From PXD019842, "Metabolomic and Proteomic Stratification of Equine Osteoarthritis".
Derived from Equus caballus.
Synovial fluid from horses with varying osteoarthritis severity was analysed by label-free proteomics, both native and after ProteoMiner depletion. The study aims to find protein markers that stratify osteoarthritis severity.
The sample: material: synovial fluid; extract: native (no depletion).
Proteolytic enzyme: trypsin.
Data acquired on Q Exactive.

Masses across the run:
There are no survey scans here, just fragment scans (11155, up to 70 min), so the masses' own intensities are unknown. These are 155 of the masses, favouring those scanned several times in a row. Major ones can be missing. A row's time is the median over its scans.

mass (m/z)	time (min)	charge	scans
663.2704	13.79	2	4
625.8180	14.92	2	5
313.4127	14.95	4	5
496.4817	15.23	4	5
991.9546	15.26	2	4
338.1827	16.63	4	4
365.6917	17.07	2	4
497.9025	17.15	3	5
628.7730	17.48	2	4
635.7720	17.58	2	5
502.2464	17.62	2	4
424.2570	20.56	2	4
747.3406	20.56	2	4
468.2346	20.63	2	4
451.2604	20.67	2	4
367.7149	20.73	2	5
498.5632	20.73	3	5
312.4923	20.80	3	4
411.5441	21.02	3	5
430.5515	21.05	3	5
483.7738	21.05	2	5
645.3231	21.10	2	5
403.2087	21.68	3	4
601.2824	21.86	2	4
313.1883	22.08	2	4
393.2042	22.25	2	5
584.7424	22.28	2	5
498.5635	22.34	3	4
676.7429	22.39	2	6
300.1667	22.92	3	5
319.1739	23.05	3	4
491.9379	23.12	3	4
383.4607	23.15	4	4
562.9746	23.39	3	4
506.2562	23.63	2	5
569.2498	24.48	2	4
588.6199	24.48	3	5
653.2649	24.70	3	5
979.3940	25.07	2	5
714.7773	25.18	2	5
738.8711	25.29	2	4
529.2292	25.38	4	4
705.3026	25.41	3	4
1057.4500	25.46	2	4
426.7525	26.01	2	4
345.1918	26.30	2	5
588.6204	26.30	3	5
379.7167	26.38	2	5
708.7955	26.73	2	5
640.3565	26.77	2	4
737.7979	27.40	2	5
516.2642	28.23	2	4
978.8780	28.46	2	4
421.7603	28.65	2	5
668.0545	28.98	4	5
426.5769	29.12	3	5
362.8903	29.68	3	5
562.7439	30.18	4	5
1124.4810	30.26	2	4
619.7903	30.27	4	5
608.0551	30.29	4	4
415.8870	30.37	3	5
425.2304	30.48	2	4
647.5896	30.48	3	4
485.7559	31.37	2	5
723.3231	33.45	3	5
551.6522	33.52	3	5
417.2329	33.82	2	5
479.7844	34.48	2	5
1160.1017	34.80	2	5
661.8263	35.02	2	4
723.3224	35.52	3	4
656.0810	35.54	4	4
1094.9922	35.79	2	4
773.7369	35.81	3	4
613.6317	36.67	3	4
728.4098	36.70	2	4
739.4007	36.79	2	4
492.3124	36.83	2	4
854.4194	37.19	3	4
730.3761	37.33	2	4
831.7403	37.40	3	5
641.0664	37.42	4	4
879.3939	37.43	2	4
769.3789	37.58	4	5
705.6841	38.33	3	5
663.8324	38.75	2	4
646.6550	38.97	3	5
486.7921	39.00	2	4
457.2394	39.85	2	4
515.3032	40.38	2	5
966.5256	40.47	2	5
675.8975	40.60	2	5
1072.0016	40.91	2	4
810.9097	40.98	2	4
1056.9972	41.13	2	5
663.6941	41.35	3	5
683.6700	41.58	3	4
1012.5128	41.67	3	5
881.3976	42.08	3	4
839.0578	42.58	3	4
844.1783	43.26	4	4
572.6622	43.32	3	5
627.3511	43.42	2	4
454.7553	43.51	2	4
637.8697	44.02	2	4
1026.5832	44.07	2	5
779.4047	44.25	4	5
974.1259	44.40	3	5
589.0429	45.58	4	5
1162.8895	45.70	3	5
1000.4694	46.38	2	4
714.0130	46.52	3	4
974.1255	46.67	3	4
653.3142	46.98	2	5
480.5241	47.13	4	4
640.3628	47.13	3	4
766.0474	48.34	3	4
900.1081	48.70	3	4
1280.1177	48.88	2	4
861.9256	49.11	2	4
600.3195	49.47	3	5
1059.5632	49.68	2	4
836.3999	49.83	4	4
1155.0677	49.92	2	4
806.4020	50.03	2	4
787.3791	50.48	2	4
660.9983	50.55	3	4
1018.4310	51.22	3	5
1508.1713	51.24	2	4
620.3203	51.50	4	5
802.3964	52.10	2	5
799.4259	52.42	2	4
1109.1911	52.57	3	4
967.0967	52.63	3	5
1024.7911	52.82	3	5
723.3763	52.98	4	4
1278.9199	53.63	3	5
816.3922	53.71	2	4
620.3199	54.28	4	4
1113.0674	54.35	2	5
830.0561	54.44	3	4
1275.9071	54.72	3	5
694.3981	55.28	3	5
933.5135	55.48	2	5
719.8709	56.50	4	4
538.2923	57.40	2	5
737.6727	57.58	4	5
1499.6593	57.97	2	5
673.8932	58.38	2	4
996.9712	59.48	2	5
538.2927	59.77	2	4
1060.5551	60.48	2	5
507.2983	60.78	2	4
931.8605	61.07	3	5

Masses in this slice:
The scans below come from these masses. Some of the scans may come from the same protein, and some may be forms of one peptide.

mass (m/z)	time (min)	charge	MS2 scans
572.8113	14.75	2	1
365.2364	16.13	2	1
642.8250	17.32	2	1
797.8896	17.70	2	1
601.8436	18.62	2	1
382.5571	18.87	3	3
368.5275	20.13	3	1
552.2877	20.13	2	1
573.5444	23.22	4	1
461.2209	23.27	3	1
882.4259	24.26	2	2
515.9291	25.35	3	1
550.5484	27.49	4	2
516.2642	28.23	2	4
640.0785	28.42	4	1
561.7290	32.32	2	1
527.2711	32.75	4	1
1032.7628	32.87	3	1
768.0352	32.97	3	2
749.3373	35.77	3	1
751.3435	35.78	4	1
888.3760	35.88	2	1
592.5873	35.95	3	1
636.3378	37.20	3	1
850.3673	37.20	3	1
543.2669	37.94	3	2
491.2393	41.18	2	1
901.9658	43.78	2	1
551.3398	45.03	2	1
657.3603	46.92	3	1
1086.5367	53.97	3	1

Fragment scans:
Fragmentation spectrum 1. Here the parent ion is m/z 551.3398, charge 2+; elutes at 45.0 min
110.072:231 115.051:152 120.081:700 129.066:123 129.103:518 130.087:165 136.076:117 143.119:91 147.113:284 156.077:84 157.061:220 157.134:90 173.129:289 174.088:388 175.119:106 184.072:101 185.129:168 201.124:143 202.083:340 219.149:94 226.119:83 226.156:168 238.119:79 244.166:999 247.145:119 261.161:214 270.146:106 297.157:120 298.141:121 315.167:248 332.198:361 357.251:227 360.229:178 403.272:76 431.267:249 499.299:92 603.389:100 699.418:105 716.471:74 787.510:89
Annotation: 120.081 [F immonium] | 129.103 [y1-H2O] | 130.087 [y1-NH3] | 147.113 [y1] | 157.134 [internal LA-CO] | 173.129 [internal SL-CO] | 174.088 [a2] | 184.072 [b2-H2O] | 185.129 [internal LA] | 201.124 [internal SL] | 202.083 [b2] | 219.149 [internal FV-CO] | 226.156 [y2-H2O] | 244.166 [y2] | 247.145 [internal FV] | 261.161 [internal LF] | 297.157 [b3-H2O] | 298.141 [b3-NH3] | 315.167 [b3] | 332.198 [internal ALF] | 357.251 [y3] | 360.229 [internal LFV] | 431.267 [internal ALFV] | 603.389 [y5] | 716.471 [y6] | 787.510 [y7]
Rank 1: NSLALFVLPK, probability 99%
From: Thyroxine-binding globulin (SERPINA7, F6ZRF6)

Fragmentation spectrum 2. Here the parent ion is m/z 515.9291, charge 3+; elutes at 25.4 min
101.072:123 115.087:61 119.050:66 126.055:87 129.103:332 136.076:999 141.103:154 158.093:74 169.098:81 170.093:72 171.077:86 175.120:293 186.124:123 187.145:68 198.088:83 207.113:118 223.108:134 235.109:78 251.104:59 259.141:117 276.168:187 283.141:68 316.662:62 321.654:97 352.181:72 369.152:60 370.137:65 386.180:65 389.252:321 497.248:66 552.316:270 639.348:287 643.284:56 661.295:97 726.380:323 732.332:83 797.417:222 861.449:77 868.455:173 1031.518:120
Annotation: 101.072 [a1] | 136.076 [Y immonium] | 158.093 [y1-NH3] | 175.120 [y1] | 186.124 [y3-H2O 2+] | 198.088 [b2-H2O] | 207.113 [internal YA-CO] | 223.108 [internal SY-CO] | 235.109 [internal YA] | 251.104 [internal SY] | 259.141 [y2-NH3] | 276.168 [y2] | 369.152 [b4-H2O] | 370.137 [b4-NH3] | 389.252 [y3] | 497.248 [b5-H2O] | 552.316 [y4] | 639.348 [y5] | 661.295 [b6-NH3] | 726.380 [y6] | 732.332 [b7-NH3] | 797.417 [y7] | 868.455 [y8] | 1031.518 [y9]
Rank 1: QSNGKYAASSYLTR, probability 99%
From: Immmunoglobulin lambda light chain variable region (IGL, A0A0A1E6K4)

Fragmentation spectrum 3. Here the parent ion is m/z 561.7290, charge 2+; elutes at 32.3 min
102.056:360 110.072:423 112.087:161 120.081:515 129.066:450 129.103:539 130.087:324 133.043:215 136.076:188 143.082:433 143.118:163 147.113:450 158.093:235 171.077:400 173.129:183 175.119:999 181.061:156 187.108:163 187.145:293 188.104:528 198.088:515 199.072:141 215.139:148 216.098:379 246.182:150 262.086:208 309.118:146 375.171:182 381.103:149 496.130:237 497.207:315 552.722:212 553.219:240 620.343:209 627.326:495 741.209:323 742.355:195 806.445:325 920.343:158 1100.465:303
Annotation: 112.087 [R-NH3 immonium] | 120.081 [F immonium] | 158.093 [y1-NH3] | 175.119 [y1] | 381.103 [b3] | 496.130 [b4] | 552.722 [precursor-H2O 2+] | 553.219 [precursor-NH3 2+] | 627.326 [y5] | 742.355 [y6]
Rank 1: ENDDFASFR with a sodium ion in place of a proton (+21.982 Da) (unlocalised), probability 35%
From: Histidine-rich glycoprotein (hrg, A0A915VF08), if the peptide is right

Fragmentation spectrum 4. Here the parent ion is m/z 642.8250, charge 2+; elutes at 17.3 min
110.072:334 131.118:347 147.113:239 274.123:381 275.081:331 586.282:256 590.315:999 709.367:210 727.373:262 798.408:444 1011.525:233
Annotation: 110.072 [H immonium] | 147.113 [y1] | 274.123 [b2] | 275.081 [internal C[Carbamidomethyl]N] | 586.282 [y11 2+] | 590.315 [y6] | 709.367 [y7-H2O] | 727.373 [y7] | 798.408 [y8] | 1011.525 [y10]
Rank 1: IC[Carbamidomethyl]NVAHPASSTK, probability 99%
From: Immunoglobulin heavy constant mu (IGHM, A0A5F5PLA4)

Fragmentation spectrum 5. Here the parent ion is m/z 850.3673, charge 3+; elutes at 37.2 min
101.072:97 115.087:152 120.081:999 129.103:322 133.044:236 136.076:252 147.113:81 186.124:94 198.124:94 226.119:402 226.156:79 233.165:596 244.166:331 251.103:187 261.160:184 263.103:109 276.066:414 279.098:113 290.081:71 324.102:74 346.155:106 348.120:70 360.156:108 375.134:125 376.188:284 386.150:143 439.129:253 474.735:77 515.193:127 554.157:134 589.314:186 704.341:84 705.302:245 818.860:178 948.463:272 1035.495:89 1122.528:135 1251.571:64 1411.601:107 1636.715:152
Annotation: 101.072 [Q immonium] | 120.081 [F immonium] | 129.103 [y1-H2O] | 133.044 [C(cam) immonium] | 136.076 [Y immonium] | 147.113 [y1] | 186.124 [internal GK] | 198.124 [internal PQ-CO] | 226.119 [internal PQ] | 226.156 [y2-H2O] | 233.165 [a2] | 244.166 [y2] | 251.103 [internal DY-CO] | 261.160 [b2] | 263.103 [internal FD] | 276.066 [internal C[Carbamidomethyl]D] | 279.098 [internal DY] | 290.081 [internal C[Carbamidomethyl]E] | 324.102 [internal YC[Carbamidomethyl]] | 346.155 [internal C[Carbamidomethyl]GK] | 360.156 [internal PFD] | 375.134 [internal C[Carbamidomethyl]DV] | 376.188 [b3] | 386.150 [internal PQC[Carbamidomethyl]] | 439.129 [internal DYC[Carbamidomethyl]] | 474.735 [y8 2+] | 515.193 [internal PQC[Carbamidomethyl]E] | 554.157 [internal DYC[Carbamidomethyl]D] | 589.314 [y5] | 704.341 [y6] | 705.302 [internal PFDC[Carbamidomethyl]GK] | 818.860 [y14 2+] | 948.463 [y8] | 1035.495 [y9] | 1122.528 [y10] | 1251.571 [y11] | 1411.601 [y12] | 1636.715 [y14]
Rank 1: LFDYC[Carbamidomethyl]DVPQC[Carbamidomethyl]ESSPFDC[Carbamidomethyl]GKPK, probability 99%
From: Plasminogen (PLG, A0A9L0SQ87)

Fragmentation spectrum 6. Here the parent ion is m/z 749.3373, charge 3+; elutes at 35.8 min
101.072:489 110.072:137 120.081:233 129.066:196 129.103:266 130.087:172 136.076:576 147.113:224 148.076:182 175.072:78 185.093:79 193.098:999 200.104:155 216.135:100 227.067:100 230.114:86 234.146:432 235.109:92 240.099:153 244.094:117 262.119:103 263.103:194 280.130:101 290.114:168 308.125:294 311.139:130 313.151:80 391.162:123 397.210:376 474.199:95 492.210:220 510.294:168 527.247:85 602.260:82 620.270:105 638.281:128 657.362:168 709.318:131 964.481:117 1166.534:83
Annotation: 101.072 [Q immonium] | 120.081 [F immonium] | 129.103 [y1-H2O] | 130.087 [y1-NH3] | 136.076 [Y immonium] | 147.113 [y1] | 193.098 [a1] | 200.104 [internal QA] | 216.135 [y2-H2O] | 230.114 [internal TQ] | 234.146 [y2] | 244.094 [internal QD] | 280.130 [a2] | 290.114 [b2-H2O] | 308.125 [b2] | 311.139 [internal YF] | 391.162 [b3-H2O] | 397.210 [y3] | 492.210 [b4-H2O] | 510.294 [y4] | 620.270 [b5-H2O] | 638.281 [b5] | 657.362 [y5] | 709.318 [b6] | 964.481 [y8] | 1166.534 [y10]
Rank 1: [Carbamidomethyl]-YSTTQAQQDSDGSYFLYSK, probability 70%
From: Immunoglobulin heavy constant mu (IGHM, A0A3Q2I9S7), if the peptide is right

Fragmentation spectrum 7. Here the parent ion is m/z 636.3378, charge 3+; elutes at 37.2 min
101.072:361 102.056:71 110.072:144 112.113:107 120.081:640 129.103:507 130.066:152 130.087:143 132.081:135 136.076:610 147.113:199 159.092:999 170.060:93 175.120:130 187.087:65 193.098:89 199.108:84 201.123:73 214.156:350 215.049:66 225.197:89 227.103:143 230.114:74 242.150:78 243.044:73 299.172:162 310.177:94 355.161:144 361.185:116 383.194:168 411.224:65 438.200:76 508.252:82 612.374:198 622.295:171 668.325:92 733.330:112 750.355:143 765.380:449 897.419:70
Annotation: 101.072 [Q immonium] | 102.056 [E immonium] | 129.103 [y1-H2O] | 130.087 [y1-NH3] | 136.076 [Y immonium] | 147.113 [y1] | 159.092 [W immonium] | 310.177 [y2] | 355.161 [internal PEQ] | 383.194 [y6 2+] | 411.224 [y3] | 612.374 [b5] | 668.325 [y5] | 765.380 [y6]
Rank 1: KQIEILSGSWPEQTYK, probability 90%
From: Complement factor H (CFH, F7E3H8)

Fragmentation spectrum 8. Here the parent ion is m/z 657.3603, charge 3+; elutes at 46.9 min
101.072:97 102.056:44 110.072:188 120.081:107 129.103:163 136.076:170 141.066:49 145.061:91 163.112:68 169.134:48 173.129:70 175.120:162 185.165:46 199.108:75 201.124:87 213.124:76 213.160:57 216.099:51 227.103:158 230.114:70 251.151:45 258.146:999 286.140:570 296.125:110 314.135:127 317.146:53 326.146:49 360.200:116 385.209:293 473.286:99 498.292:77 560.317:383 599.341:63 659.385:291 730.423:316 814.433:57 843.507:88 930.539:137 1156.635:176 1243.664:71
Annotation: 101.072 [Q immonium] | 102.056 [E immonium] | 145.061 [a2] | 173.129 [internal SL-CO] | 175.120 [y1] | 185.165 [internal IV-CO] | 199.108 [internal PE-CO] | 201.124 [internal SL] | 213.160 [internal IV] | 216.099 [internal QS] | 227.103 [internal PE] | 230.114 [internal TQ] | 258.146 [a3] | 286.140 [b3] | 296.125 [internal SPE-H2O] | 314.135 [internal SPE] | 317.146 [internal TQS] | 360.200 [y3] | 385.209 [b4] | 473.286 [y4] | 498.292 [b5] | 560.317 [y5] | 599.341 [b6] | 659.385 [y6] | 730.423 [y7] | 814.433 [b8] | 843.507 [y8] | 930.539 [y9] | 1156.635 [y11] | 1243.664 [y12]
Rank 1: GDIVLTQSPESLAVSLGQR, probability 99%
From: Ig-like domain-containing protein (A0A9L0R052)

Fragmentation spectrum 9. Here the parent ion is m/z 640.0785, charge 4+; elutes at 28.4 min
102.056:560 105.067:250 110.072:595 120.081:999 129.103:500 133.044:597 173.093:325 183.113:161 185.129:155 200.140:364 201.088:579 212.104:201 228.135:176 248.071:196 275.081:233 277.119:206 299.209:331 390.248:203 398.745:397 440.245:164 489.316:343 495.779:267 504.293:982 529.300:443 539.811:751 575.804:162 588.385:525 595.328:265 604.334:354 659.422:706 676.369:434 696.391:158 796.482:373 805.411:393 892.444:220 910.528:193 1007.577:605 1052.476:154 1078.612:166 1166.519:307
Annotation: 102.056 [E immonium] | 110.072 [H immonium] | 120.081 [F immonium] | 129.103 [y1-H2O] | 133.044 [C(cam) immonium] | 173.093 [internal AE-CO] | 183.113 [b2-NH3] | 185.129 [internal LA] | 200.140 [b2] | 201.088 [internal AE] | 212.104 [internal PN] | 228.135 [internal NL] | 248.071 [internal SC[Carbamidomethyl]] | 275.081 [internal C[Carbamidomethyl]N] | 277.119 [internal EF] | 299.209 [b3] | 390.248 [y3] | 398.745 [y7 2+] | 489.316 [y4] | 495.779 [y9-NH3 2+] | 504.293 [y9 2+] | 529.300 [b5] | 539.811 [y10 2+] | 588.385 [y5] | 595.328 [y11-H2O 2+] | 604.334 [y11 2+] | 659.422 [y6] | 676.369 [b6] | 696.391 [y13 2+] | 796.482 [y7] | 805.411 [b7] | 892.444 [b8] | 910.528 [y8] | 1007.577 [y9] | 1052.476 [b9] | 1078.612 [y10] | 1166.519 [b10]
Rank 1: KAVTEFESC[Carbamidomethyl]NLAEAPNHAVVSRK, probability 99%
From: Transferrin (O97973)

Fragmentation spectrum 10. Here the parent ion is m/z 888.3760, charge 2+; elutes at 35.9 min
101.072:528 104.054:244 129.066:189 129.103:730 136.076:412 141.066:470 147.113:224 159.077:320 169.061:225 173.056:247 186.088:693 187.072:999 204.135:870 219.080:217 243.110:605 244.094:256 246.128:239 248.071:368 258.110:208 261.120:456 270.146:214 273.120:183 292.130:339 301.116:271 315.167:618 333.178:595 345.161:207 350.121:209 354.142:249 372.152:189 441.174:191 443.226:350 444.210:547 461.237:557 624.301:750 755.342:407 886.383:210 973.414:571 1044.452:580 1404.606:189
Annotation: 101.072 [Q immonium] | 104.054 [M immonium] | 129.103 [y1-H2O] | 136.076 [Y immonium] | 147.113 [y1] | 159.077 [a2] | 169.061 [b2-H2O] | 173.056 [internal DG] | 186.088 [internal GQ] | 187.072 [b2] | 204.135 [y2] | 219.080 [internal SM] | 244.094 [b3] | 248.071 [internal SC[Carbamidomethyl]] | 258.110 [internal QE] | 273.120 [internal GQS] | 292.130 [internal YQ] | 301.116 [internal DGQ] | 315.167 [y3-H2O] | 333.178 [y3] | 345.161 [internal C[Carbamidomethyl]LA] | 350.121 [internal SMM] | 354.142 [b4-H2O] | 372.152 [b4] | 441.174 [b5-H2O] | 443.226 [y4-H2O] | 444.210 [y4-NH3] | 461.237 [y4] | 624.301 [y5] | 755.342 [y6] | 886.383 [y7] | 973.414 [y8] | 1044.452 [y9] | 1404.606 [y12]
Rank 1: ADGQSC[Carbamidomethyl]LASMMYQEGK, probability 99%
From: Antithrombin-III (SERPINC1, A0A9L0S3J2)

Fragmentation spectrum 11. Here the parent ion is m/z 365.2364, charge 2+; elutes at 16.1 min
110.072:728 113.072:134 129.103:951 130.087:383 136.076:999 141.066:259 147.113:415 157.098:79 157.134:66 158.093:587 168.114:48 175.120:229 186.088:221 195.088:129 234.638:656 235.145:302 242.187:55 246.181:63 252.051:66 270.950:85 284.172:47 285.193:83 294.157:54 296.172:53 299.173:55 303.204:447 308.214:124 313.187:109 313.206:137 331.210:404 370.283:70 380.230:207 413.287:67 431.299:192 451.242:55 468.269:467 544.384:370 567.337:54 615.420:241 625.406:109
Annotation: 129.103 [y1-H2O] | 130.087 [y1-NH3] | 147.113 [y1] | 158.093 [a2] | 186.088 [b2] | 246.181 [y2] | 285.193 [y3-H2O] | 299.173 [b3] | 303.204 [y3] | 308.214 [y6 2+] | 413.287 [y4-H2O] | 431.299 [y4] | 544.384 [y5] | 615.420 [y6]
Rank 1: NALKGVK, probability 99%
From: Clusterin (CLU, Q29482)

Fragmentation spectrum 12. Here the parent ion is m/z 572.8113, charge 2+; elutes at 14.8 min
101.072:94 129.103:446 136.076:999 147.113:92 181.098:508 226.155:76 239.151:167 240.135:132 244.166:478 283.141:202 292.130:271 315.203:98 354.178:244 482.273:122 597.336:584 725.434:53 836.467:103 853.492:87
Annotation: 101.072 [Q immonium] | 129.103 [y1-H2O] | 136.076 [Y immonium] | 147.113 [y1] | 226.155 [y2-H2O] | 244.166 [y2] | 283.141 [internal PGQ] | 292.130 [b2] | 315.203 [y3] | 354.178 [internal PGQA] | 482.273 [internal QQKP] | 597.336 [y6] | 725.434 [y7] | 836.467 [y8-NH3] | 853.492 [y8]
Rank 1: YQQKPGQAPK, probability 99%
From: Ig-like domain-containing protein (A0A9L0R052)

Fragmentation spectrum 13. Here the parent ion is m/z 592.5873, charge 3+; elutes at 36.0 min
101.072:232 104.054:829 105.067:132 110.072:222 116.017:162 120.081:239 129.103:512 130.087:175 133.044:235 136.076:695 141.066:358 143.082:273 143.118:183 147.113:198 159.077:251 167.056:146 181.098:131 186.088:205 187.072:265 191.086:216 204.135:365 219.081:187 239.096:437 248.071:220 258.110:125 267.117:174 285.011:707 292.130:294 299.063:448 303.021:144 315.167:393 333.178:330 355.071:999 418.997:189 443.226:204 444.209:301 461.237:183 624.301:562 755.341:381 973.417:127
Same neutral mass as scan 10, at another charge and at about the same time. The peaks in common include scan 10's b2, y1, y2, y3, y4, y5, y6 and y8.
Annotation: 101.072 [Q immonium] | 104.054 [M immonium] | 129.103 [y1-H2O] | 130.087 [y1-NH3] | 133.044 [C(cam) immonium] | 136.076 [Y immonium] | 147.113 [y1] | 159.077 [a2] | 186.088 [internal GQ] | 187.072 [b2] | 191.086 [internal SM-CO] | 204.135 [y2] | 219.081 [internal SM] | 248.071 [internal SC[Carbamidomethyl]] | 258.110 [internal QE] | 292.130 [internal YQ] | 315.167 [y3-H2O] | 333.178 [y3] | 443.226 [y4-H2O] | 444.209 [y4-NH3] | 461.237 [y4] | 624.301 [y5] | 755.341 [y6] | 973.417 [y8]
Rank 1: ADGQSC[Carbamidomethyl]LASMMYQEGK, probability 99%
From: Antithrombin-III (SERPINC1, A0A9L0S3J2)

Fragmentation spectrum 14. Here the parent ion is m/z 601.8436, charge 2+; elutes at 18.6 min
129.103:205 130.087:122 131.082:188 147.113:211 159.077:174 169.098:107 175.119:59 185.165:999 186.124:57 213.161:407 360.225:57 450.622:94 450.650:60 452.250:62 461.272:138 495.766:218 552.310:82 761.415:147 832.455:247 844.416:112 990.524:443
Annotation: 129.103 [y1-H2O] | 130.087 [y1-NH3] | 131.082 [internal SA-CO] | 147.113 [y1] | 159.077 [internal SA] | 185.165 [a2] | 213.161 [b2] | 360.225 [y3] | 452.250 [y8 2+] | 461.272 [y4] | 495.766 [y9 2+] | 552.310 [y10 2+] | 761.415 [y6] | 832.455 [y7] | 990.524 [y9]
Rank 1: VLSAADK[Carbamidomethyl]TNVK, probability 50%; VLSAAD[Carbamidomethyl]KTNVK, probability 20%
The site of the modification is ambiguous.
From: Hemoglobin subunit alpha (HBA, P01958) (or a close relative), if the peptide is right

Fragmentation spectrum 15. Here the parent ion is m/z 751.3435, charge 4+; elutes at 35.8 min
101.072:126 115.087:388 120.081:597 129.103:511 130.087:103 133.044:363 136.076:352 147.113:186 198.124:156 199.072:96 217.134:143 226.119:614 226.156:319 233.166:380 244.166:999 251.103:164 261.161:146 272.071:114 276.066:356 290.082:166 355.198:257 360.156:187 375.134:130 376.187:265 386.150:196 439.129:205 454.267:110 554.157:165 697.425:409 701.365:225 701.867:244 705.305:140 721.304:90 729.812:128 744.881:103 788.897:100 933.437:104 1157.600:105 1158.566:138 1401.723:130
Relative to scan 5, the neutral mass is about 453.26 Da heavier. The peaks in common include scan 5's b2, b3, y1 and y2. Moved by the same mass, divided by the ion's charge: scan 5's y6 to 1157.600 (y10 here), y8 to 1401.723 (y12 here), y8 2+ to 701.365 (y12 2+ here).
Annotation: 101.072 [Q immonium] | 120.081 [F immonium] | 129.103 [y1-H2O] | 130.087 [y1-NH3] | 133.044 [C(cam) immonium] | 136.076 [Y immonium] | 147.113 [y1] | 198.124 [internal PQ-CO] | 226.119 [internal PQ] | 226.156 [y2-H2O] | 233.166 [a2] | 244.166 [y2] | 261.161 [b2] | 272.071 [internal C[Carbamidomethyl]E-H2O] | 276.066 [internal C[Carbamidomethyl]D] | 290.082 [internal C[Carbamidomethyl]E] | 355.198 [y3-H2O] | 360.156 [internal PFD] | 375.134 [internal C[Carbamidomethyl]DV] | 376.187 [b3] | 386.150 [internal PQC[Carbamidomethyl]] | 439.129 [internal DYC[Carbamidomethyl]] | 454.267 [y4-H2O] | 554.157 [internal DYC[Carbamidomethyl]D] | 697.425 [y6] | 701.365 [y12 2+] | 701.867 [y12 2+ isotope] | 705.305 [internal PFDC[Carbamidomethyl]GK] | 744.881 [y13 2+] | 1157.600 [y10] | 1401.723 [y12]
Rank 1: LFDYC[Carbamidomethyl]DVPQC[Carbamidomethyl]ESSPFDC[Carbamidomethyl]GKPKVEPK, probability 90%
From: Plasminogen (PLG, A0A9L0SQ87)

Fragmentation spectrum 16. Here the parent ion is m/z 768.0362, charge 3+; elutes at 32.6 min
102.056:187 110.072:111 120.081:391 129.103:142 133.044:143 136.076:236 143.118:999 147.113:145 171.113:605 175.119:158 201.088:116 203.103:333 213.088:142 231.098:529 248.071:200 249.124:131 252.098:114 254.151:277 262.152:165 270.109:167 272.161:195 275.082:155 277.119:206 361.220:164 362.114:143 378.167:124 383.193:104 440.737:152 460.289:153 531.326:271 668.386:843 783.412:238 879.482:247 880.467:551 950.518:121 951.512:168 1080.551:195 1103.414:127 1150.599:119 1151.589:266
Annotation: 102.056 [E immonium] | 110.072 [H immonium] | 120.081 [F immonium] | 133.044 [C(cam) immonium] | 143.118 [a2] | 171.113 [b2] | 175.119 [y1] | 201.088 [internal AE] | 203.103 [internal TE-CO] | 213.088 [internal PN[Deamidated]] | 231.098 [internal TE] | 248.071 [internal SC[Carbamidomethyl]] | 249.124 [internal EF-CO] | 254.151 [b3-H2O] | 262.152 [y2] | 272.161 [b3] | 275.082 [internal C[Carbamidomethyl]N] | 277.119 [internal EF] | 361.220 [y3] | 362.114 [internal SC[Carbamidomethyl]N] | 378.167 [internal TEF] | 383.193 [b4-H2O] | 440.737 [y8 2+] | 460.289 [y4] | 531.326 [y5] | 668.386 [y6] | 783.412 [y7] | 880.467 [y8] | 951.512 [y9] | 1080.551 [y10] | 1151.589 [y11]
Rank 1: AVTEFESC[Carbamidomethyl]NLAEAPN[Deamidated]HAVVSR, probability 99%
From: Transferrin (O97973)

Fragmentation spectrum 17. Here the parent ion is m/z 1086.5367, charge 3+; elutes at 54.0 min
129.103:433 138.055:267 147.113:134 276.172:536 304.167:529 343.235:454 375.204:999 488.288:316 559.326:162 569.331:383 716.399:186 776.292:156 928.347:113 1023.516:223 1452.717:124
Annotation: 129.103 [a1] | 147.113 [y1] | 276.172 [a2] | 304.167 [b2] | 343.235 [y3] | 375.204 [b3] | 488.288 [b4] | 559.326 [b5] | 569.331 [y5] | 716.399 [y6] | 1023.516 [y9] | 1452.717 [y13]
Rank 1: [Carbamidomethyl]-VFALAPGC[Carbamidomethyl]GTTSDSTVALGC[Carbamidomethyl]LVSGYFPEPVK, probability 40%
From: Immunoglobulin heavy constant mu (IGHM, A0A3Q2I9S7), if the peptide is right

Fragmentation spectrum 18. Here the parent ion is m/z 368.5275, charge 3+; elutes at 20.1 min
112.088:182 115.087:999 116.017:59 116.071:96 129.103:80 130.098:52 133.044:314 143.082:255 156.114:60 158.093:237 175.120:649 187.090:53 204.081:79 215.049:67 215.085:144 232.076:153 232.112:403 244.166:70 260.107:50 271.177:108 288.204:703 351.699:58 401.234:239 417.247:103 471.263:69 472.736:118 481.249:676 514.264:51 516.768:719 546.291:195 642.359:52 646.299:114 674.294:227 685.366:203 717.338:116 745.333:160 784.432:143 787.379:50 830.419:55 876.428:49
Annotation: 112.088 [R-NH3 immonium] | 115.087 [a2] | 133.044 [C(cam) immonium] | 143.082 [b2] | 158.093 [y1-NH3] | 175.120 [y1] | 204.081 [internal AC[Carbamidomethyl]-CO] | 232.076 [internal AC[Carbamidomethyl]] | 232.112 [internal C[Carbamidomethyl]V-CO] | 260.107 [internal C[Carbamidomethyl]V] | 271.177 [y2-NH3] | 288.204 [y2] | 351.699 [y5 2+] | 401.234 [y6 2+] | 417.247 [y3] | 472.736 [y7-NH3 2+] | 481.249 [y7 2+] | 514.264 [internal VREE] | 516.768 [y8 2+] | 546.291 [y4] | 685.366 [y5-NH3] | 784.432 [y6-NH3]
Rank 1: AAC[Carbamidomethyl]VREELR, probability 99%
From: Transferrin (O97973)

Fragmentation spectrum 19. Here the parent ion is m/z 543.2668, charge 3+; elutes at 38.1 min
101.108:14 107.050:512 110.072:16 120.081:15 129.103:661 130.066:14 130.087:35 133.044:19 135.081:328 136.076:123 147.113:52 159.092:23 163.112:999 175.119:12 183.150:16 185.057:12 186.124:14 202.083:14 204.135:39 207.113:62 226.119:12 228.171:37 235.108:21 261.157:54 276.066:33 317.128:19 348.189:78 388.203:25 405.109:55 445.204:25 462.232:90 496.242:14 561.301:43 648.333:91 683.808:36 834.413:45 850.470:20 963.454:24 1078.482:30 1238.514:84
Annotation: -
Rank 1: unidentified

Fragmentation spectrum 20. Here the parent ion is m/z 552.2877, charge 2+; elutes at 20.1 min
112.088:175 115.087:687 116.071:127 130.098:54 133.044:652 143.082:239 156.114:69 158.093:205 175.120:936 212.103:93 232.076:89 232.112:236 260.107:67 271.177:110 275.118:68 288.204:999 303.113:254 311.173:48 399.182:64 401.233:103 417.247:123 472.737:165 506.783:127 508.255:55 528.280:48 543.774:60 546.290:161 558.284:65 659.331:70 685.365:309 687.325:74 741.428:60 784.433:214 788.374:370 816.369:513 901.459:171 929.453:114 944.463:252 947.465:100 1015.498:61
Same neutral mass as scan 18, at another charge and at about the same time. Shared peaks include scan 18's b2, y1, y2, y3, y4 and y6 2+.
Annotation: 112.088 [R-NH3 immonium] | 115.087 [a2] | 133.044 [C(cam) immonium] | 143.082 [b2] | 158.093 [y1-NH3] | 175.120 [y1] | 232.076 [internal AC[Carbamidomethyl]] | 232.112 [internal C[Carbamidomethyl]V-CO] | 260.107 [internal C[Carbamidomethyl]V] | 271.177 [y2-NH3] | 275.118 [a3] | 288.204 [y2] | 303.113 [b3] | 401.233 [y6 2+] | 417.247 [y3] | 472.737 [y7-NH3 2+] | 508.255 [y8-NH3 2+] | 528.280 [y4-H2O] | 543.774 [precursor-NH3 2+] | 546.290 [y4] | 558.284 [b5] | 659.331 [a6] | 685.365 [y5-NH3] | 687.325 [b6] | 784.433 [y6-NH3] | 788.374 [a7] | 816.369 [b7] | 901.459 [a8] | 929.453 [b8] | 944.463 [y7-NH3] | 1015.498 [y8-NH3]
Rank 1: AAC[Carbamidomethyl]VREELR, probability 99%
From: Transferrin (O97973)

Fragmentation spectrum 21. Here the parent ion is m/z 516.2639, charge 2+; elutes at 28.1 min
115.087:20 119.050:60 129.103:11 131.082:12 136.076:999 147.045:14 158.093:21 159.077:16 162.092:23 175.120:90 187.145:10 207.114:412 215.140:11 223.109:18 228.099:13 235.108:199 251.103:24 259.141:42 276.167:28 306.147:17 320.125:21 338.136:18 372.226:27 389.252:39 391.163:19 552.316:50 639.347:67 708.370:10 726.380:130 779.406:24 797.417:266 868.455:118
Compared with scan 2, the neutral mass is about 514.25 Da lighter. Recurring here: that scan's y1, y2, y3, y4, y5, y6, y7 and y8.
Annotation: 131.082 [internal AS-CO] | 136.076 [Y immonium] | 158.093 [y1-NH3] | 159.077 [internal AS] | 175.120 [y1] | 187.145 [internal LT-CO] | 207.114 [a2] | 215.140 [internal LT] | 223.109 [internal SY-CO] | 235.108 [b2] | 251.103 [internal SY] | 259.141 [y2-NH3] | 276.167 [y2] | 306.147 [b3] | 320.125 [internal SSY-H2O] | 338.136 [internal SSY] | 372.226 [y3-NH3] | 389.252 [y3] | 552.316 [y4] | 639.347 [y5] | 708.370 [y6-H2O] | 726.380 [y6] | 779.406 [y7-H2O] | 797.417 [y7] | 868.455 [y8]
Rank 1: YAASSYLTR, probability 99%
From: Immmunoglobulin lambda light chain variable region (IGL, A0A0A1E6K4)

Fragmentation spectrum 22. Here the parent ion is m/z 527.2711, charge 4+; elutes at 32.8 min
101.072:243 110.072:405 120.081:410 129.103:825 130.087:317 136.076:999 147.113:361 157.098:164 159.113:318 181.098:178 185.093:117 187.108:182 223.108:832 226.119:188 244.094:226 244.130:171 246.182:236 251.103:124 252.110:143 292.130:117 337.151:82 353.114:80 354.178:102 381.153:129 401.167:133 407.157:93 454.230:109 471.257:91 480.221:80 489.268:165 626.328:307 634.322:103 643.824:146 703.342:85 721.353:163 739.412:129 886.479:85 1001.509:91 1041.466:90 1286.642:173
Annotation: 101.072 [Q immonium] | 110.072 [H immonium] | 120.081 [F immonium] | 129.103 [y1-H2O] | 130.087 [y1-NH3] | 136.076 [Y immonium] | 147.113 [y1] | 157.098 [internal PS-CO] | 159.113 [a2] | 185.093 [internal PS] | 187.108 [b2] | 223.108 [internal SY-CO] | 244.094 [internal QD] | 244.130 [internal DK] | 246.182 [y2] | 251.103 [internal SY] | 252.110 [internal HN] | 292.130 [internal YQ] | 381.153 [internal HNE] | 401.167 [internal PSTD] | 407.157 [internal YQD] | 471.257 [y4-H2O] | 480.221 [internal HNEV] | 489.268 [y4] | 626.328 [y5] | 643.824 [y11 2+] | 703.342 [b6-H2O] | 721.353 [b6] | 739.412 [y6] | 886.479 [y7] | 1001.509 [y8] | 1286.642 [y11]
Rank 1: VSYQDKVPSTDFLHNEVK, probability 99%
From: SMB domain-containing protein (F6VTD3)

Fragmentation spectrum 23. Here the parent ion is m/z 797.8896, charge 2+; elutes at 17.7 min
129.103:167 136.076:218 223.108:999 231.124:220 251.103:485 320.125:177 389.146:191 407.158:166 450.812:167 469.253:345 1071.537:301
Annotation: 129.103 [y1-H2O] | 136.076 [Y immonium] | 223.108 [a2] | 251.103 [b2] | 320.125 [b3-H2O] | 407.158 [b4-H2O] | 469.253 [y4] | 1071.537 [y9]
Rank 1: SYSSVSC[Carbamidomethyl]QVKHQGK, probability 60%
From: Immmunoglobulin lambda light chain variable region (IGL, A0A0A1E6K4), if the peptide is right

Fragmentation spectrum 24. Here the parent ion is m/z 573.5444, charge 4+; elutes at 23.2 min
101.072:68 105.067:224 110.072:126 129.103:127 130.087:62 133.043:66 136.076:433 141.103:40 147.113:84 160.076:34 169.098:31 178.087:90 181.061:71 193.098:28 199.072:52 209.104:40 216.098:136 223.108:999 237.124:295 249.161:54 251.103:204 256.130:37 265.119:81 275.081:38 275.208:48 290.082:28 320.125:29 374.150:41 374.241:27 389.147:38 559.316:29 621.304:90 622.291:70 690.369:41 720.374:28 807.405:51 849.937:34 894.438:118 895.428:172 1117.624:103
Annotation: 101.072 [Q immonium] | 110.072 [H immonium] | 129.103 [y1-H2O] | 130.087 [y1-NH3] | 133.043 [C(cam) immonium] | 136.076 [Y immonium] | 147.113 [y1] | 199.072 [b2-NH3] | 216.098 [b2] | 256.130 [internal PAS] | 275.208 [y2] | 374.150 [internal C[Carbamidomethyl]NV] | 559.316 [y10 2+] | 849.937 [y15 2+] | 1117.624 [y10]
Rank 1: SQTYIC[Carbamidomethyl]NVAHPASSTK[Carbamidomethyl]VDKK, probability 25%; SQTYIC[Carbamidomethyl]NVAHPASSTKVD[Carbamidomethyl]KK, probability 10%
The site of the modification is ambiguous.
From: Immunoglobulin heavy constant mu (IGHM, A0A5F5PLA4), if the peptide is right

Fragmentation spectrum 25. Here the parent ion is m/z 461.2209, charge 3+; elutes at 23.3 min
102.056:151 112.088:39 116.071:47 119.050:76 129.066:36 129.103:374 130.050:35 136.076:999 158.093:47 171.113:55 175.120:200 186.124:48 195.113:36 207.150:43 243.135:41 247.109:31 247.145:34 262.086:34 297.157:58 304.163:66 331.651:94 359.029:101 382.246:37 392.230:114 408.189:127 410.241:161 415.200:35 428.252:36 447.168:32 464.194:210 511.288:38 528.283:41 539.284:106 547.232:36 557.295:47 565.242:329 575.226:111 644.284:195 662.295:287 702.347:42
Annotation: 102.056 [a1] | 112.088 [R-NH3 immonium] | 136.076 [Y immonium] | 158.093 [y1-NH3] | 175.120 [y1] | 186.124 [internal GK] | 243.135 [internal LE] | 262.086 [internal TC[Carbamidomethyl]] | 297.157 [b3-H2O] | 304.163 [y2] | 331.651 [y5 2+] | 410.241 [b4-H2O] | 428.252 [b4] | 447.168 [y3-NH3] | 464.194 [y3] | 539.284 [b5-H2O] | 547.232 [y4-H2O] | 557.295 [b5] | 565.242 [y4] | 644.284 [y5-H2O] | 662.295 [y5] | 702.347 [b6-H2O]
Rank 1: EGKLEYPTC[Carbamidomethyl]ER, probability 99%
From: Complement factor H (CFH, F7E3H8)

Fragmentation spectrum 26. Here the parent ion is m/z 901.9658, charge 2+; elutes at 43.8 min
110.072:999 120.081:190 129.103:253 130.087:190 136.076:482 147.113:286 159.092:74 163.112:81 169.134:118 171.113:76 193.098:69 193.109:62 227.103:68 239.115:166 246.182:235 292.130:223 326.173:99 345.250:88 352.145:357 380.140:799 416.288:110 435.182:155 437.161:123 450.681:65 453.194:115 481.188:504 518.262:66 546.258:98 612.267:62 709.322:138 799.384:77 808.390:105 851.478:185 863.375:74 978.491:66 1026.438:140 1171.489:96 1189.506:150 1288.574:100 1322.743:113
Annotation: 110.072 [H immonium] | 129.103 [y1-H2O] | 130.087 [y1-NH3] | 136.076 [Y immonium] | 147.113 [y1] | 171.113 [internal VA] | 239.115 [internal HT] | 246.182 [y2] | 326.173 [internal PVE] | 345.250 [y3] | 352.145 [a3] | 380.140 [b3] | 416.288 [y4] | 453.194 [a4] | 481.188 [b4] | 546.258 [internal PVEGY] | 709.322 [internal PVEGYY] | 863.375 [b8] | 1026.438 [b9] | 1171.489 [b10-H2O] | 1189.506 [b10] | 1288.574 [b11] | 1322.743 [y12]
Rank 1: C[Pyro-carbamidomethyl]VHTPVEGYYVVAVVK, probability 70%
From: Transferrin (TF, F6PKE1), if the peptide is right

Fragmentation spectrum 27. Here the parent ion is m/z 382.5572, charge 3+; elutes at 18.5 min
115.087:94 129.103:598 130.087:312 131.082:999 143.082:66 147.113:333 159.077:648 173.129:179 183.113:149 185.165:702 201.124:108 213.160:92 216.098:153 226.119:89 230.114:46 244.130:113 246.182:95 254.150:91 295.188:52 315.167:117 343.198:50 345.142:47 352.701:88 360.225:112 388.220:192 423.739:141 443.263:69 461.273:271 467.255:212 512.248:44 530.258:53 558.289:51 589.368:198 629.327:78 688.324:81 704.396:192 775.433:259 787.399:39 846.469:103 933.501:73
Annotation: 115.087 [internal AA-CO] | 129.103 [y1-H2O] | 130.087 [y1-NH3] | 131.082 [internal SA-CO] | 143.082 [internal AA] | 147.113 [y1] | 159.077 [internal SA] | 173.129 [internal LS-CO] | 183.113 [internal LS-H2O] | 185.165 [a2] | 201.124 [internal LS] | 213.160 [b2] | 216.098 [internal TN] | 230.114 [internal SAA] | 244.130 [internal DK] | 246.182 [y2] | 295.188 [y5 2+] | 315.167 [internal ADK] | 343.198 [b7 2+] | 345.142 [internal SAAD] | 352.701 [y6 2+] | 360.225 [y3] | 388.220 [y7 2+] | 423.739 [y8 2+] | 443.263 [y4-H2O] | 461.273 [y4] | 467.255 [y9 2+] | 589.368 [y5] | 704.396 [y6] | 775.433 [y7] | 846.469 [y8] | 933.501 [y9]
Rank 1: VLSAADKTNVK, probability 99%
From: Hemoglobin subunit alpha (HBA, P01958) (or a close relative)

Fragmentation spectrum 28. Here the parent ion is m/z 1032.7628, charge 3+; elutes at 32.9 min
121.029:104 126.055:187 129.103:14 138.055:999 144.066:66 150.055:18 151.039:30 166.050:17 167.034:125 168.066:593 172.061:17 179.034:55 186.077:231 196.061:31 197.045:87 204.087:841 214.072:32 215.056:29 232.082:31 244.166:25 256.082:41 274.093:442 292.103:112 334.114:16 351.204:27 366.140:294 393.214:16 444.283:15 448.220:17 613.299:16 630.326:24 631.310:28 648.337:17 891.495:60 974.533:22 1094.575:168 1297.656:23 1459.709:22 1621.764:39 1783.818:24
Annotation: 129.103 [y1-H2O] | 138.055 [oxonium HexNAc fragment] | 144.066 [oxonium HexNAc fragment] | 168.066 [oxonium HexNAc-2H2O] | 186.077 [oxonium HexNAc-H2O] | 204.087 [oxonium HexNAc] | 244.166 [y2] | 274.093 [oxonium NeuAc-H2O] | 292.103 [oxonium NeuAc] | 366.140 [oxonium HexHexNAc] | 444.283 [y4] | 448.220 [b4] | 630.326 [b6-H2O] | 631.310 [b6-NH3] | 648.337 [b6] | 891.495 [Y0] | 1094.575 [Y1] | 1297.656 [Y2] | 1459.709 [Y3] | 1621.764 [Y4] | 1783.818 [Y5]
Rank 1: YAN[Glycan:HexNAc4Hex5NeuAc2]VSLPK, probability 90%
From: Serpin family A member 1 (SERPINA1, A0A5F5PRE7)

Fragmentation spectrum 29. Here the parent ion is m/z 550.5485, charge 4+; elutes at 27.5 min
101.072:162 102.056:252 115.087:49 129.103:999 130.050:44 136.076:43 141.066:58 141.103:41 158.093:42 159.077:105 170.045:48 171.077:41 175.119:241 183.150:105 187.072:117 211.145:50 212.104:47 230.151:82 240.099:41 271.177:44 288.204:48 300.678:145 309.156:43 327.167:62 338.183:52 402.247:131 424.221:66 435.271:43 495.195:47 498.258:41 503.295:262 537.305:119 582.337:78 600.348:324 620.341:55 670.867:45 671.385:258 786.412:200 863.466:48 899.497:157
Annotation: 101.072 [Q immonium] | 102.056 [a1] | 141.066 [internal TG-H2O] | 158.093 [y1-NH3] | 159.077 [internal TG] | 175.119 [y1] | 183.150 [internal PL-CO] | 187.072 [internal GE] | 211.145 [internal PL] | 230.151 [internal TK] | 271.177 [y2-NH3] | 288.204 [y2] | 300.678 [y5 2+] | 327.167 [b3-H2O] | 402.247 [y3] | 424.221 [b4-H2O] | 498.258 [internal PLTGE] | 503.295 [y4] | 537.305 [b5-H2O] | 582.337 [y5-H2O] | 600.348 [y5] | 670.867 [y12-NH3 2+] | 671.385 [y6] | 786.412 [y7] | 899.497 [y8]
Rank 1: ESKPLTGEQTTKLDAPTNLR, probability 90%
From: Fibronectin (FN1, Q28377)

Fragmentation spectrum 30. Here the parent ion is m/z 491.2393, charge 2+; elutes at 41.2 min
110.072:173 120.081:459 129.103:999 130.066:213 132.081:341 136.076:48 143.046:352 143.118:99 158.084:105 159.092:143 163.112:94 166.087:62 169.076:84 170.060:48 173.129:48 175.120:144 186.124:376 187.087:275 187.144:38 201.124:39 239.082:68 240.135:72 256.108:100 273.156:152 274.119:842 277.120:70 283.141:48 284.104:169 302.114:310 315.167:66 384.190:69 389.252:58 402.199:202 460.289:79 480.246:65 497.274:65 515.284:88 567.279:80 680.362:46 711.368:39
Annotation: 120.081 [F immonium] | 159.092 [W immonium] | 166.087 [y1] | 273.156 [internal SGK] | 274.119 [a2] | 277.120 [y2-H2O] | 284.104 [b2-H2O] | 302.114 [b2] | 315.167 [internal GKE] | 402.199 [internal SGKE] | 480.246 [y4] | 567.279 [y5] | 680.362 [y6]
Rank 1: DWLSGKEF, probability 80%
From: Immunoglobulin heavy constant mu (IGHM, A0A5F5PLA4), if the peptide is right

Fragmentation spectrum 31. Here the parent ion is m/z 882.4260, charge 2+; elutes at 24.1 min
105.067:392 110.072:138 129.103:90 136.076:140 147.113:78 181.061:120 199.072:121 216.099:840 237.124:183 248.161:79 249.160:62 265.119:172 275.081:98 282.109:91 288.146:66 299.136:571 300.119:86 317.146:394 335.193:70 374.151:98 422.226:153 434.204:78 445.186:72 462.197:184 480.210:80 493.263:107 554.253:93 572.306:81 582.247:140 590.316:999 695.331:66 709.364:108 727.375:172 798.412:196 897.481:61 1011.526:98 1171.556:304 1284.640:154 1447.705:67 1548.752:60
Against scan 4, this peptide measures about 479.20 Da heavier. Shared peaks include scan 4's y1, y6, y7, y8 and y10.
Annotation: 110.072 [H immonium] | 129.103 [y1-H2O] | 136.076 [Y immonium] | 147.113 [y1] | 199.072 [b2-NH3] | 216.099 [b2] | 237.124 [internal TY-CO] | 248.161 [y2] | 265.119 [internal TY] | 275.081 [internal C[Carbamidomethyl]N] | 299.136 [b3-H2O] | 300.119 [b3-NH3] | 317.146 [b3] | 335.193 [y3] | 374.151 [internal C[Carbamidomethyl]NV] | 422.226 [y4] | 445.186 [internal C[Carbamidomethyl]NVA] | 462.197 [b4-H2O] | 480.210 [b4] | 493.263 [y5] | 572.306 [y6-H2O] | 590.316 [y6] | 709.364 [y7-H2O] | 727.375 [y7] | 798.412 [y8] | 897.481 [y9] | 1011.526 [y10] | 1171.556 [y11] | 1284.640 [y12] | 1447.705 [y13] | 1548.752 [y14]
Rank 1: SQTYIC[Carbamidomethyl]NVAHPASSTK, probability 99%
From: Immunoglobulin heavy constant mu (IGHM, A0A5F5PLA4)

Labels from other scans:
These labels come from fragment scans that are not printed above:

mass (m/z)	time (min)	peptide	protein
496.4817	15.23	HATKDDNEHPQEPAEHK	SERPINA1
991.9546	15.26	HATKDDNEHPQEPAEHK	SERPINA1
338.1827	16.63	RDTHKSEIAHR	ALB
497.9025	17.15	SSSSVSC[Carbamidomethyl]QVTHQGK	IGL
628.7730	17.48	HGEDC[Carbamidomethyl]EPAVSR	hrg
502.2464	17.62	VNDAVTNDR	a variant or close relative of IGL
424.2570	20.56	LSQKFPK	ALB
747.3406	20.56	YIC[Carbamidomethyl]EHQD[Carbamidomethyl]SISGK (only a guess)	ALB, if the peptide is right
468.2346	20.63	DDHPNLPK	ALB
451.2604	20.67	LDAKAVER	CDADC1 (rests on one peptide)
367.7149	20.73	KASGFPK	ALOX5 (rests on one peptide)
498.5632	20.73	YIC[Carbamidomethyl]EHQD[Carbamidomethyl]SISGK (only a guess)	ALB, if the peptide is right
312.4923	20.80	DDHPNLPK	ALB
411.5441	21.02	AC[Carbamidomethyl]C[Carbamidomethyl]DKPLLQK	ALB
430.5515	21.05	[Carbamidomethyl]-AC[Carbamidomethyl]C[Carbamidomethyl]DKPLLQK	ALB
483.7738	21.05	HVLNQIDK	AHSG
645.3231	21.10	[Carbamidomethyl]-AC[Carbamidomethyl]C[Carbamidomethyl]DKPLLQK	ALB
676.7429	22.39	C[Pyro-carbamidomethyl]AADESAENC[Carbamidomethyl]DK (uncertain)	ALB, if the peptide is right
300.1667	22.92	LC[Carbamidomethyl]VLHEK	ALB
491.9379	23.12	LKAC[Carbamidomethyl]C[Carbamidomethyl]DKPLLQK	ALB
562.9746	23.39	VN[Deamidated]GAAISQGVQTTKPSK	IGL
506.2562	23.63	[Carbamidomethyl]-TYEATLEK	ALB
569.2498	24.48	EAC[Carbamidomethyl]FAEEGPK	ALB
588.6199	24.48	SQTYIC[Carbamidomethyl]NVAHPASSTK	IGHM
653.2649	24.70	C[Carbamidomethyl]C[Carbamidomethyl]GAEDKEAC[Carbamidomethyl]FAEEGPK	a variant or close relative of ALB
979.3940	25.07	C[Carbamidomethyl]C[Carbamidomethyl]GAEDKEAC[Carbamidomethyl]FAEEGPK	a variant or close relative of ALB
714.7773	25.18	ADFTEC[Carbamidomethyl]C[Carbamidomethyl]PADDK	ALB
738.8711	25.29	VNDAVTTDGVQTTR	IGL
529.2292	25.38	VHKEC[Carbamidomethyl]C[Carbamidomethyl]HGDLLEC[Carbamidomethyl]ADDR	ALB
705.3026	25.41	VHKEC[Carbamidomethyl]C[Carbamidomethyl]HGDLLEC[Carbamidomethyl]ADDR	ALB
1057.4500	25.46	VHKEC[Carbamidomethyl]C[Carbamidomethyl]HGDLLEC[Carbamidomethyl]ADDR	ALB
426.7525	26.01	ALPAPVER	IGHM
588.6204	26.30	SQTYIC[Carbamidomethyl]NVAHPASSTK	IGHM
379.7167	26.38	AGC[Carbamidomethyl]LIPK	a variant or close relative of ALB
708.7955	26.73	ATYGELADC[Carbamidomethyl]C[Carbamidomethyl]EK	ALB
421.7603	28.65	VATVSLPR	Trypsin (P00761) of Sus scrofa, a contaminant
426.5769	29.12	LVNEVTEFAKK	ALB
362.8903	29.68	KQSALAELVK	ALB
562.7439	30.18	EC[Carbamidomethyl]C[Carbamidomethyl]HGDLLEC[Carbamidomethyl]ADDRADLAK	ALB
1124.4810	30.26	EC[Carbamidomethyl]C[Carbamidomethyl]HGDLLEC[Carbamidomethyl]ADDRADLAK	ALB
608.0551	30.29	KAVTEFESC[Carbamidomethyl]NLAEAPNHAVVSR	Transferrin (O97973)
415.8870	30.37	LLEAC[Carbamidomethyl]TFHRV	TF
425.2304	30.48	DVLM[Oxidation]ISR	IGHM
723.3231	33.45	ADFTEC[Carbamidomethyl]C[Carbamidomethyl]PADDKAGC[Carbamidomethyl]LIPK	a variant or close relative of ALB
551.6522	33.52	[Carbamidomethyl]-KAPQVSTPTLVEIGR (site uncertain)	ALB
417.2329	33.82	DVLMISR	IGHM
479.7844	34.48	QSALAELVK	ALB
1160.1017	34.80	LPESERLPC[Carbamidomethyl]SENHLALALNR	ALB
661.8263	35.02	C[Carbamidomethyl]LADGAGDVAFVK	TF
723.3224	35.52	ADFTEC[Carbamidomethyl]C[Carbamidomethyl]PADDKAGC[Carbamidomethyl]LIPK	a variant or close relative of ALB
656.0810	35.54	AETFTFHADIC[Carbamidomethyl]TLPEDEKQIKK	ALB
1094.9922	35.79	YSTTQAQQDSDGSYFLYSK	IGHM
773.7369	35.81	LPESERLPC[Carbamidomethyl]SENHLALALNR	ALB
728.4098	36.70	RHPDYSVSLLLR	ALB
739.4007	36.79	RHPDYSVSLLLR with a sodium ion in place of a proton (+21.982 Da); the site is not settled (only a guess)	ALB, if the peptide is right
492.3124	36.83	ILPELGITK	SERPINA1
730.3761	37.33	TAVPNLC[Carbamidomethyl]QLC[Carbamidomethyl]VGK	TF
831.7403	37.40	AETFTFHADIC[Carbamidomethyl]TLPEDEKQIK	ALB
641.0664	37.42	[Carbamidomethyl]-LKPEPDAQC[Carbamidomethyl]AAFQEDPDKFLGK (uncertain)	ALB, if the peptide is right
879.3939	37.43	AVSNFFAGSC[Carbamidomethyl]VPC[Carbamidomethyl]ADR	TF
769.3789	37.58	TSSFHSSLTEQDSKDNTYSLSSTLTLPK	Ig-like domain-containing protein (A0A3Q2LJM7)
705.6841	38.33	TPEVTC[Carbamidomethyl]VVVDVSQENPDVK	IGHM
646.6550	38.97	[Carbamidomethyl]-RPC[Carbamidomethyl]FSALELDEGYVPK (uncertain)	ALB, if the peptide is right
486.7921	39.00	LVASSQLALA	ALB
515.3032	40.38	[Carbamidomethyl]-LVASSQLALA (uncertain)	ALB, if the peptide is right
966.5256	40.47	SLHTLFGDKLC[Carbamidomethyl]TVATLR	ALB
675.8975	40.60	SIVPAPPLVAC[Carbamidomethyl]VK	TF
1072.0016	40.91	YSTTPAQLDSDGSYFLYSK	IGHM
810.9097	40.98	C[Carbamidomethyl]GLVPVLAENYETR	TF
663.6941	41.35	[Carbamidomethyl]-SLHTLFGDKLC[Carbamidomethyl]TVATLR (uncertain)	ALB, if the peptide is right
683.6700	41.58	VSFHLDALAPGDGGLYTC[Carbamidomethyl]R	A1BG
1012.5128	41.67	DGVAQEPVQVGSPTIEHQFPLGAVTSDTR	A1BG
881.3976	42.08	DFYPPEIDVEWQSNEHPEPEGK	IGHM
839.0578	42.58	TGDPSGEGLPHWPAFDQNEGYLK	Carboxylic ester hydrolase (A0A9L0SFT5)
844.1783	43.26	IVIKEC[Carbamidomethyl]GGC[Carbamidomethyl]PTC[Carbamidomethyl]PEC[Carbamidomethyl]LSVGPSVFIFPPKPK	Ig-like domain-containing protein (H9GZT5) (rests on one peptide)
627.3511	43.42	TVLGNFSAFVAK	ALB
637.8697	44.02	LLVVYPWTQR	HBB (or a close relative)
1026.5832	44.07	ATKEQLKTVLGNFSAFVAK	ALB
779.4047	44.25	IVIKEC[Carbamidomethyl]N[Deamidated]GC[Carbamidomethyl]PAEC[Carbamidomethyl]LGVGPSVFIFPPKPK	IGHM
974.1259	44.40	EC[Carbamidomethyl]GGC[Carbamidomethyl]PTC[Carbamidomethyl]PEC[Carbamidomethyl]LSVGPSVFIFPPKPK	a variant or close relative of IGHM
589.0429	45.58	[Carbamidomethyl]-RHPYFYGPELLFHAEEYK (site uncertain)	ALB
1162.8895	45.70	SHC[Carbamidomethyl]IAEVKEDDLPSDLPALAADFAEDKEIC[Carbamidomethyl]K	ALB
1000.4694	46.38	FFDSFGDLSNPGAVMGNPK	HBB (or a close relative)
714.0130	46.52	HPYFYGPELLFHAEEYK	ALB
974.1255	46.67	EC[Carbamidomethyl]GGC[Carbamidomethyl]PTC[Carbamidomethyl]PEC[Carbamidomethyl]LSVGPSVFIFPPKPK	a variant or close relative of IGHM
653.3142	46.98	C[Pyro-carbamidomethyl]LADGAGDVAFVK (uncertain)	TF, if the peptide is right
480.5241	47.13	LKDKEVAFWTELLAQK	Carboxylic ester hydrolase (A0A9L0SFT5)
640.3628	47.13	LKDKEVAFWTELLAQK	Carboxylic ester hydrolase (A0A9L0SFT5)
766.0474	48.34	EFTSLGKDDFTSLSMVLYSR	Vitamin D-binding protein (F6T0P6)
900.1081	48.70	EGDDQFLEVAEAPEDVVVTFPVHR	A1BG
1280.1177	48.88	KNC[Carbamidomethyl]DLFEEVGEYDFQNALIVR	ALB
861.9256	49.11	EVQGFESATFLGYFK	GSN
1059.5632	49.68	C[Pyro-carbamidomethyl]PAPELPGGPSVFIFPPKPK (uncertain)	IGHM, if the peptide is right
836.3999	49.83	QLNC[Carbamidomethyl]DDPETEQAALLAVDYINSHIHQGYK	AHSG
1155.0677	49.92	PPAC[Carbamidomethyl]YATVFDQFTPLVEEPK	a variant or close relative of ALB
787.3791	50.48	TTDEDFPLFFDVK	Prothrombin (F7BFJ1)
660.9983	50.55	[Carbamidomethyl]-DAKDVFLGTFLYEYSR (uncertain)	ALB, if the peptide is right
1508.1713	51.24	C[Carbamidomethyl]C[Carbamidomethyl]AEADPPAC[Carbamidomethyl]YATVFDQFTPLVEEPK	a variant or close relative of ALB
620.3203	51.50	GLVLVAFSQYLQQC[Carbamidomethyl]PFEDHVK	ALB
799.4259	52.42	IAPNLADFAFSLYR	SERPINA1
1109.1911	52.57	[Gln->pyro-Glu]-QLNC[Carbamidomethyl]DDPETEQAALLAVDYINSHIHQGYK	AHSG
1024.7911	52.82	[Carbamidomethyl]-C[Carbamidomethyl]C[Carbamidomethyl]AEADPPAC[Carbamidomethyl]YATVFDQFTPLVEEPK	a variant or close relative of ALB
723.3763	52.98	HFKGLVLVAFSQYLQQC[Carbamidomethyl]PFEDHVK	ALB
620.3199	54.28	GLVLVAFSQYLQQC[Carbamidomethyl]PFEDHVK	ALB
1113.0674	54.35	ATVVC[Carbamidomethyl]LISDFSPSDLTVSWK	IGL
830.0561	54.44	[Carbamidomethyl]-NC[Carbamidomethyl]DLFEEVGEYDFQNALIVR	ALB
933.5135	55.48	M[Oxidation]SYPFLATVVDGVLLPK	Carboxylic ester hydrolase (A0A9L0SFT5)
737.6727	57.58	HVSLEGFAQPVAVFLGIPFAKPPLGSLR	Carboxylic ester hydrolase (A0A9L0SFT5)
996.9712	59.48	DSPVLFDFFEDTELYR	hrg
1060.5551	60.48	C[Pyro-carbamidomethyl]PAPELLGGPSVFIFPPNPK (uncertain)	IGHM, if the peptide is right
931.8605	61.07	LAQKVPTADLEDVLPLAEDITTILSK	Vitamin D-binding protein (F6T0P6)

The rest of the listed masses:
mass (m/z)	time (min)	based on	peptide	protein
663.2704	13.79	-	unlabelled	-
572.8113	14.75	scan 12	YQQKPGQAPK	Ig-like domain-containing protein (A0A9L0R052)
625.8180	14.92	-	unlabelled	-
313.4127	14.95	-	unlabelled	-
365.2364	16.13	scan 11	NALKGVK	CLU
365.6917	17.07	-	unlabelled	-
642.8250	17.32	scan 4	IC[Carbamidomethyl]NVAHPASSTK	IGHM
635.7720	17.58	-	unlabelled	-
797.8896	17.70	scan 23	SYSSVSC[Carbamidomethyl]QVKHQGK (uncertain)	IGL, if the peptide is right
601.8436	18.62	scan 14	VLSAADK[Carbamidomethyl]TNVK (uncertain)	HBA (or a close relative), if the peptide is right
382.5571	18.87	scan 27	VLSAADKTNVK	HBA (or a close relative)
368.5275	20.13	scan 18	AAC[Carbamidomethyl]VREELR	Transferrin (O97973)
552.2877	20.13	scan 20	AAC[Carbamidomethyl]VREELR	Transferrin (O97973)
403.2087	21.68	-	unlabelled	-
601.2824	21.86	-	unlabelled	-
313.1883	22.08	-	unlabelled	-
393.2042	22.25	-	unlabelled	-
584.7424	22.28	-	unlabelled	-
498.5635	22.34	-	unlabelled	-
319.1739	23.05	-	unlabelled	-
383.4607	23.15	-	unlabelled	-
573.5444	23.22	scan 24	SQTYIC[Carbamidomethyl]NVAHPASSTK[Carbamidomethyl]VDKK (only a guess)	IGHM, if the peptide is right
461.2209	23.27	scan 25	EGKLEYPTC[Carbamidomethyl]ER	CFH
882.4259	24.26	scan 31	SQTYIC[Carbamidomethyl]NVAHPASSTK	IGHM
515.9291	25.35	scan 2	QSNGKYAASSYLTR	IGL
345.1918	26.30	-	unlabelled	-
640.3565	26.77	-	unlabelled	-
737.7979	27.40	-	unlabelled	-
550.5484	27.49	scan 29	ESKPLTGEQTTKLDAPTNLR	FN1
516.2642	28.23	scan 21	YAASSYLTR	IGL
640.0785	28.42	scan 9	KAVTEFESC[Carbamidomethyl]NLAEAPNHAVVSRK	Transferrin (O97973)
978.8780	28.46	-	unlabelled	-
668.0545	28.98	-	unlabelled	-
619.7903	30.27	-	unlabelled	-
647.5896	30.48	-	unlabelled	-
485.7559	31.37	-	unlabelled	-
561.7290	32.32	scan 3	ENDDFASFR and a sodium ion in place of a proton (+21.982 Da), position not fixed by the fragments (only a guess)	hrg, if the peptide is right
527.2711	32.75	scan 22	VSYQDKVPSTDFLHNEVK	SMB domain-containing protein (F6VTD3)
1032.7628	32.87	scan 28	YAN[Glycan:HexNAc4Hex5NeuAc2]VSLPK	SERPINA1
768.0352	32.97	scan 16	AVTEFESC[Carbamidomethyl]NLAEAPN[Deamidated]HAVVSR	Transferrin (O97973)
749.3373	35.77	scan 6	[Carbamidomethyl]-YSTTQAQQDSDGSYFLYSK (uncertain)	IGHM, if the peptide is right
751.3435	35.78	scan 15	LFDYC[Carbamidomethyl]DVPQC[Carbamidomethyl]ESSPFDC[Carbamidomethyl]GKPKVEPK	PLG
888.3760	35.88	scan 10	ADGQSC[Carbamidomethyl]LASMMYQEGK	SERPINC1
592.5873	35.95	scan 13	ADGQSC[Carbamidomethyl]LASMMYQEGK	SERPINC1
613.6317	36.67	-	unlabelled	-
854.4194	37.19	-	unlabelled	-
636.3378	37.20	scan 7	KQIEILSGSWPEQTYK	CFH
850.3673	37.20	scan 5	LFDYC[Carbamidomethyl]DVPQC[Carbamidomethyl]ESSPFDC[Carbamidomethyl]GKPK	PLG
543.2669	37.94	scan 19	unlabelled	-
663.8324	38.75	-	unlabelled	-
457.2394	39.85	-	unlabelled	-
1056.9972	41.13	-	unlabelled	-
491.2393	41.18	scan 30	DWLSGKEF (uncertain)	IGHM, if the peptide is right
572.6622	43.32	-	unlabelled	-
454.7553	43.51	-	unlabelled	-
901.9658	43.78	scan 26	C[Pyro-carbamidomethyl]VHTPVEGYYVVAVVK (uncertain)	Transferrin (F6PKE1), if the peptide is right
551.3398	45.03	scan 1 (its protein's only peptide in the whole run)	NSLALFVLPK	SERPINA7 (rests on one peptide)
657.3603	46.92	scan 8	GDIVLTQSPESLAVSLGQR	Ig-like domain-containing protein (A0A9L0R052)
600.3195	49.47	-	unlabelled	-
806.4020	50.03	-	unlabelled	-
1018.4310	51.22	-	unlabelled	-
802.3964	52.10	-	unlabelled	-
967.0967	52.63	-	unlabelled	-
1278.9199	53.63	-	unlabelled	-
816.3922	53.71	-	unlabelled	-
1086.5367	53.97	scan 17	[Carbamidomethyl]-VFALAPGC[Carbamidomethyl]GTTSDSTVALGC[Carbamidomethyl]LVSGYFPEPVK (only a guess)	IGHM, if the peptide is right
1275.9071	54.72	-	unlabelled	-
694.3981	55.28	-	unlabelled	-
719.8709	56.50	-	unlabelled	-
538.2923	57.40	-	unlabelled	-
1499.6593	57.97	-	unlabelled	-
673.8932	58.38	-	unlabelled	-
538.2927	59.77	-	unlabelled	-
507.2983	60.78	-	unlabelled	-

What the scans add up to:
- Scans 2 and 21: 2 peptides of Immmunoglobulin lambda light chain variable region (IGL, A0A0A1E6K4). These scans cover residues 191-204 of its 225 residues. Scan 23 may belong here too.
- Scans 4 and 31: 2 peptides of Immunoglobulin heavy constant mu (IGHM, A0A5F5PLA4). These scans cover residues 208-223 of its 525 residues. Scans 24 and 30 may belong here too.
- Scans 5 and 15: 2 peptides of Plasminogen (PLG, A0A9L0SQ87). These scans cover residues 619-643 of its 878 residues.
- Scans 7 and 25: 2 peptides of Complement factor H (CFH, F7E3H8). These scans cover residues 36-51 and 1175-1185 of its 1192 residues.
- Scans 8 and 12: 2 peptides of Ig-like domain-containing protein (A0A9L0R052). These scans cover residues 20-38 and 57-66 of its 168 residues.
- Scans 9, 16, 18 and 20: 3 peptides of Transferrin (O97973). These scans cover residues 25-47 and 50-58 of its 61 residues.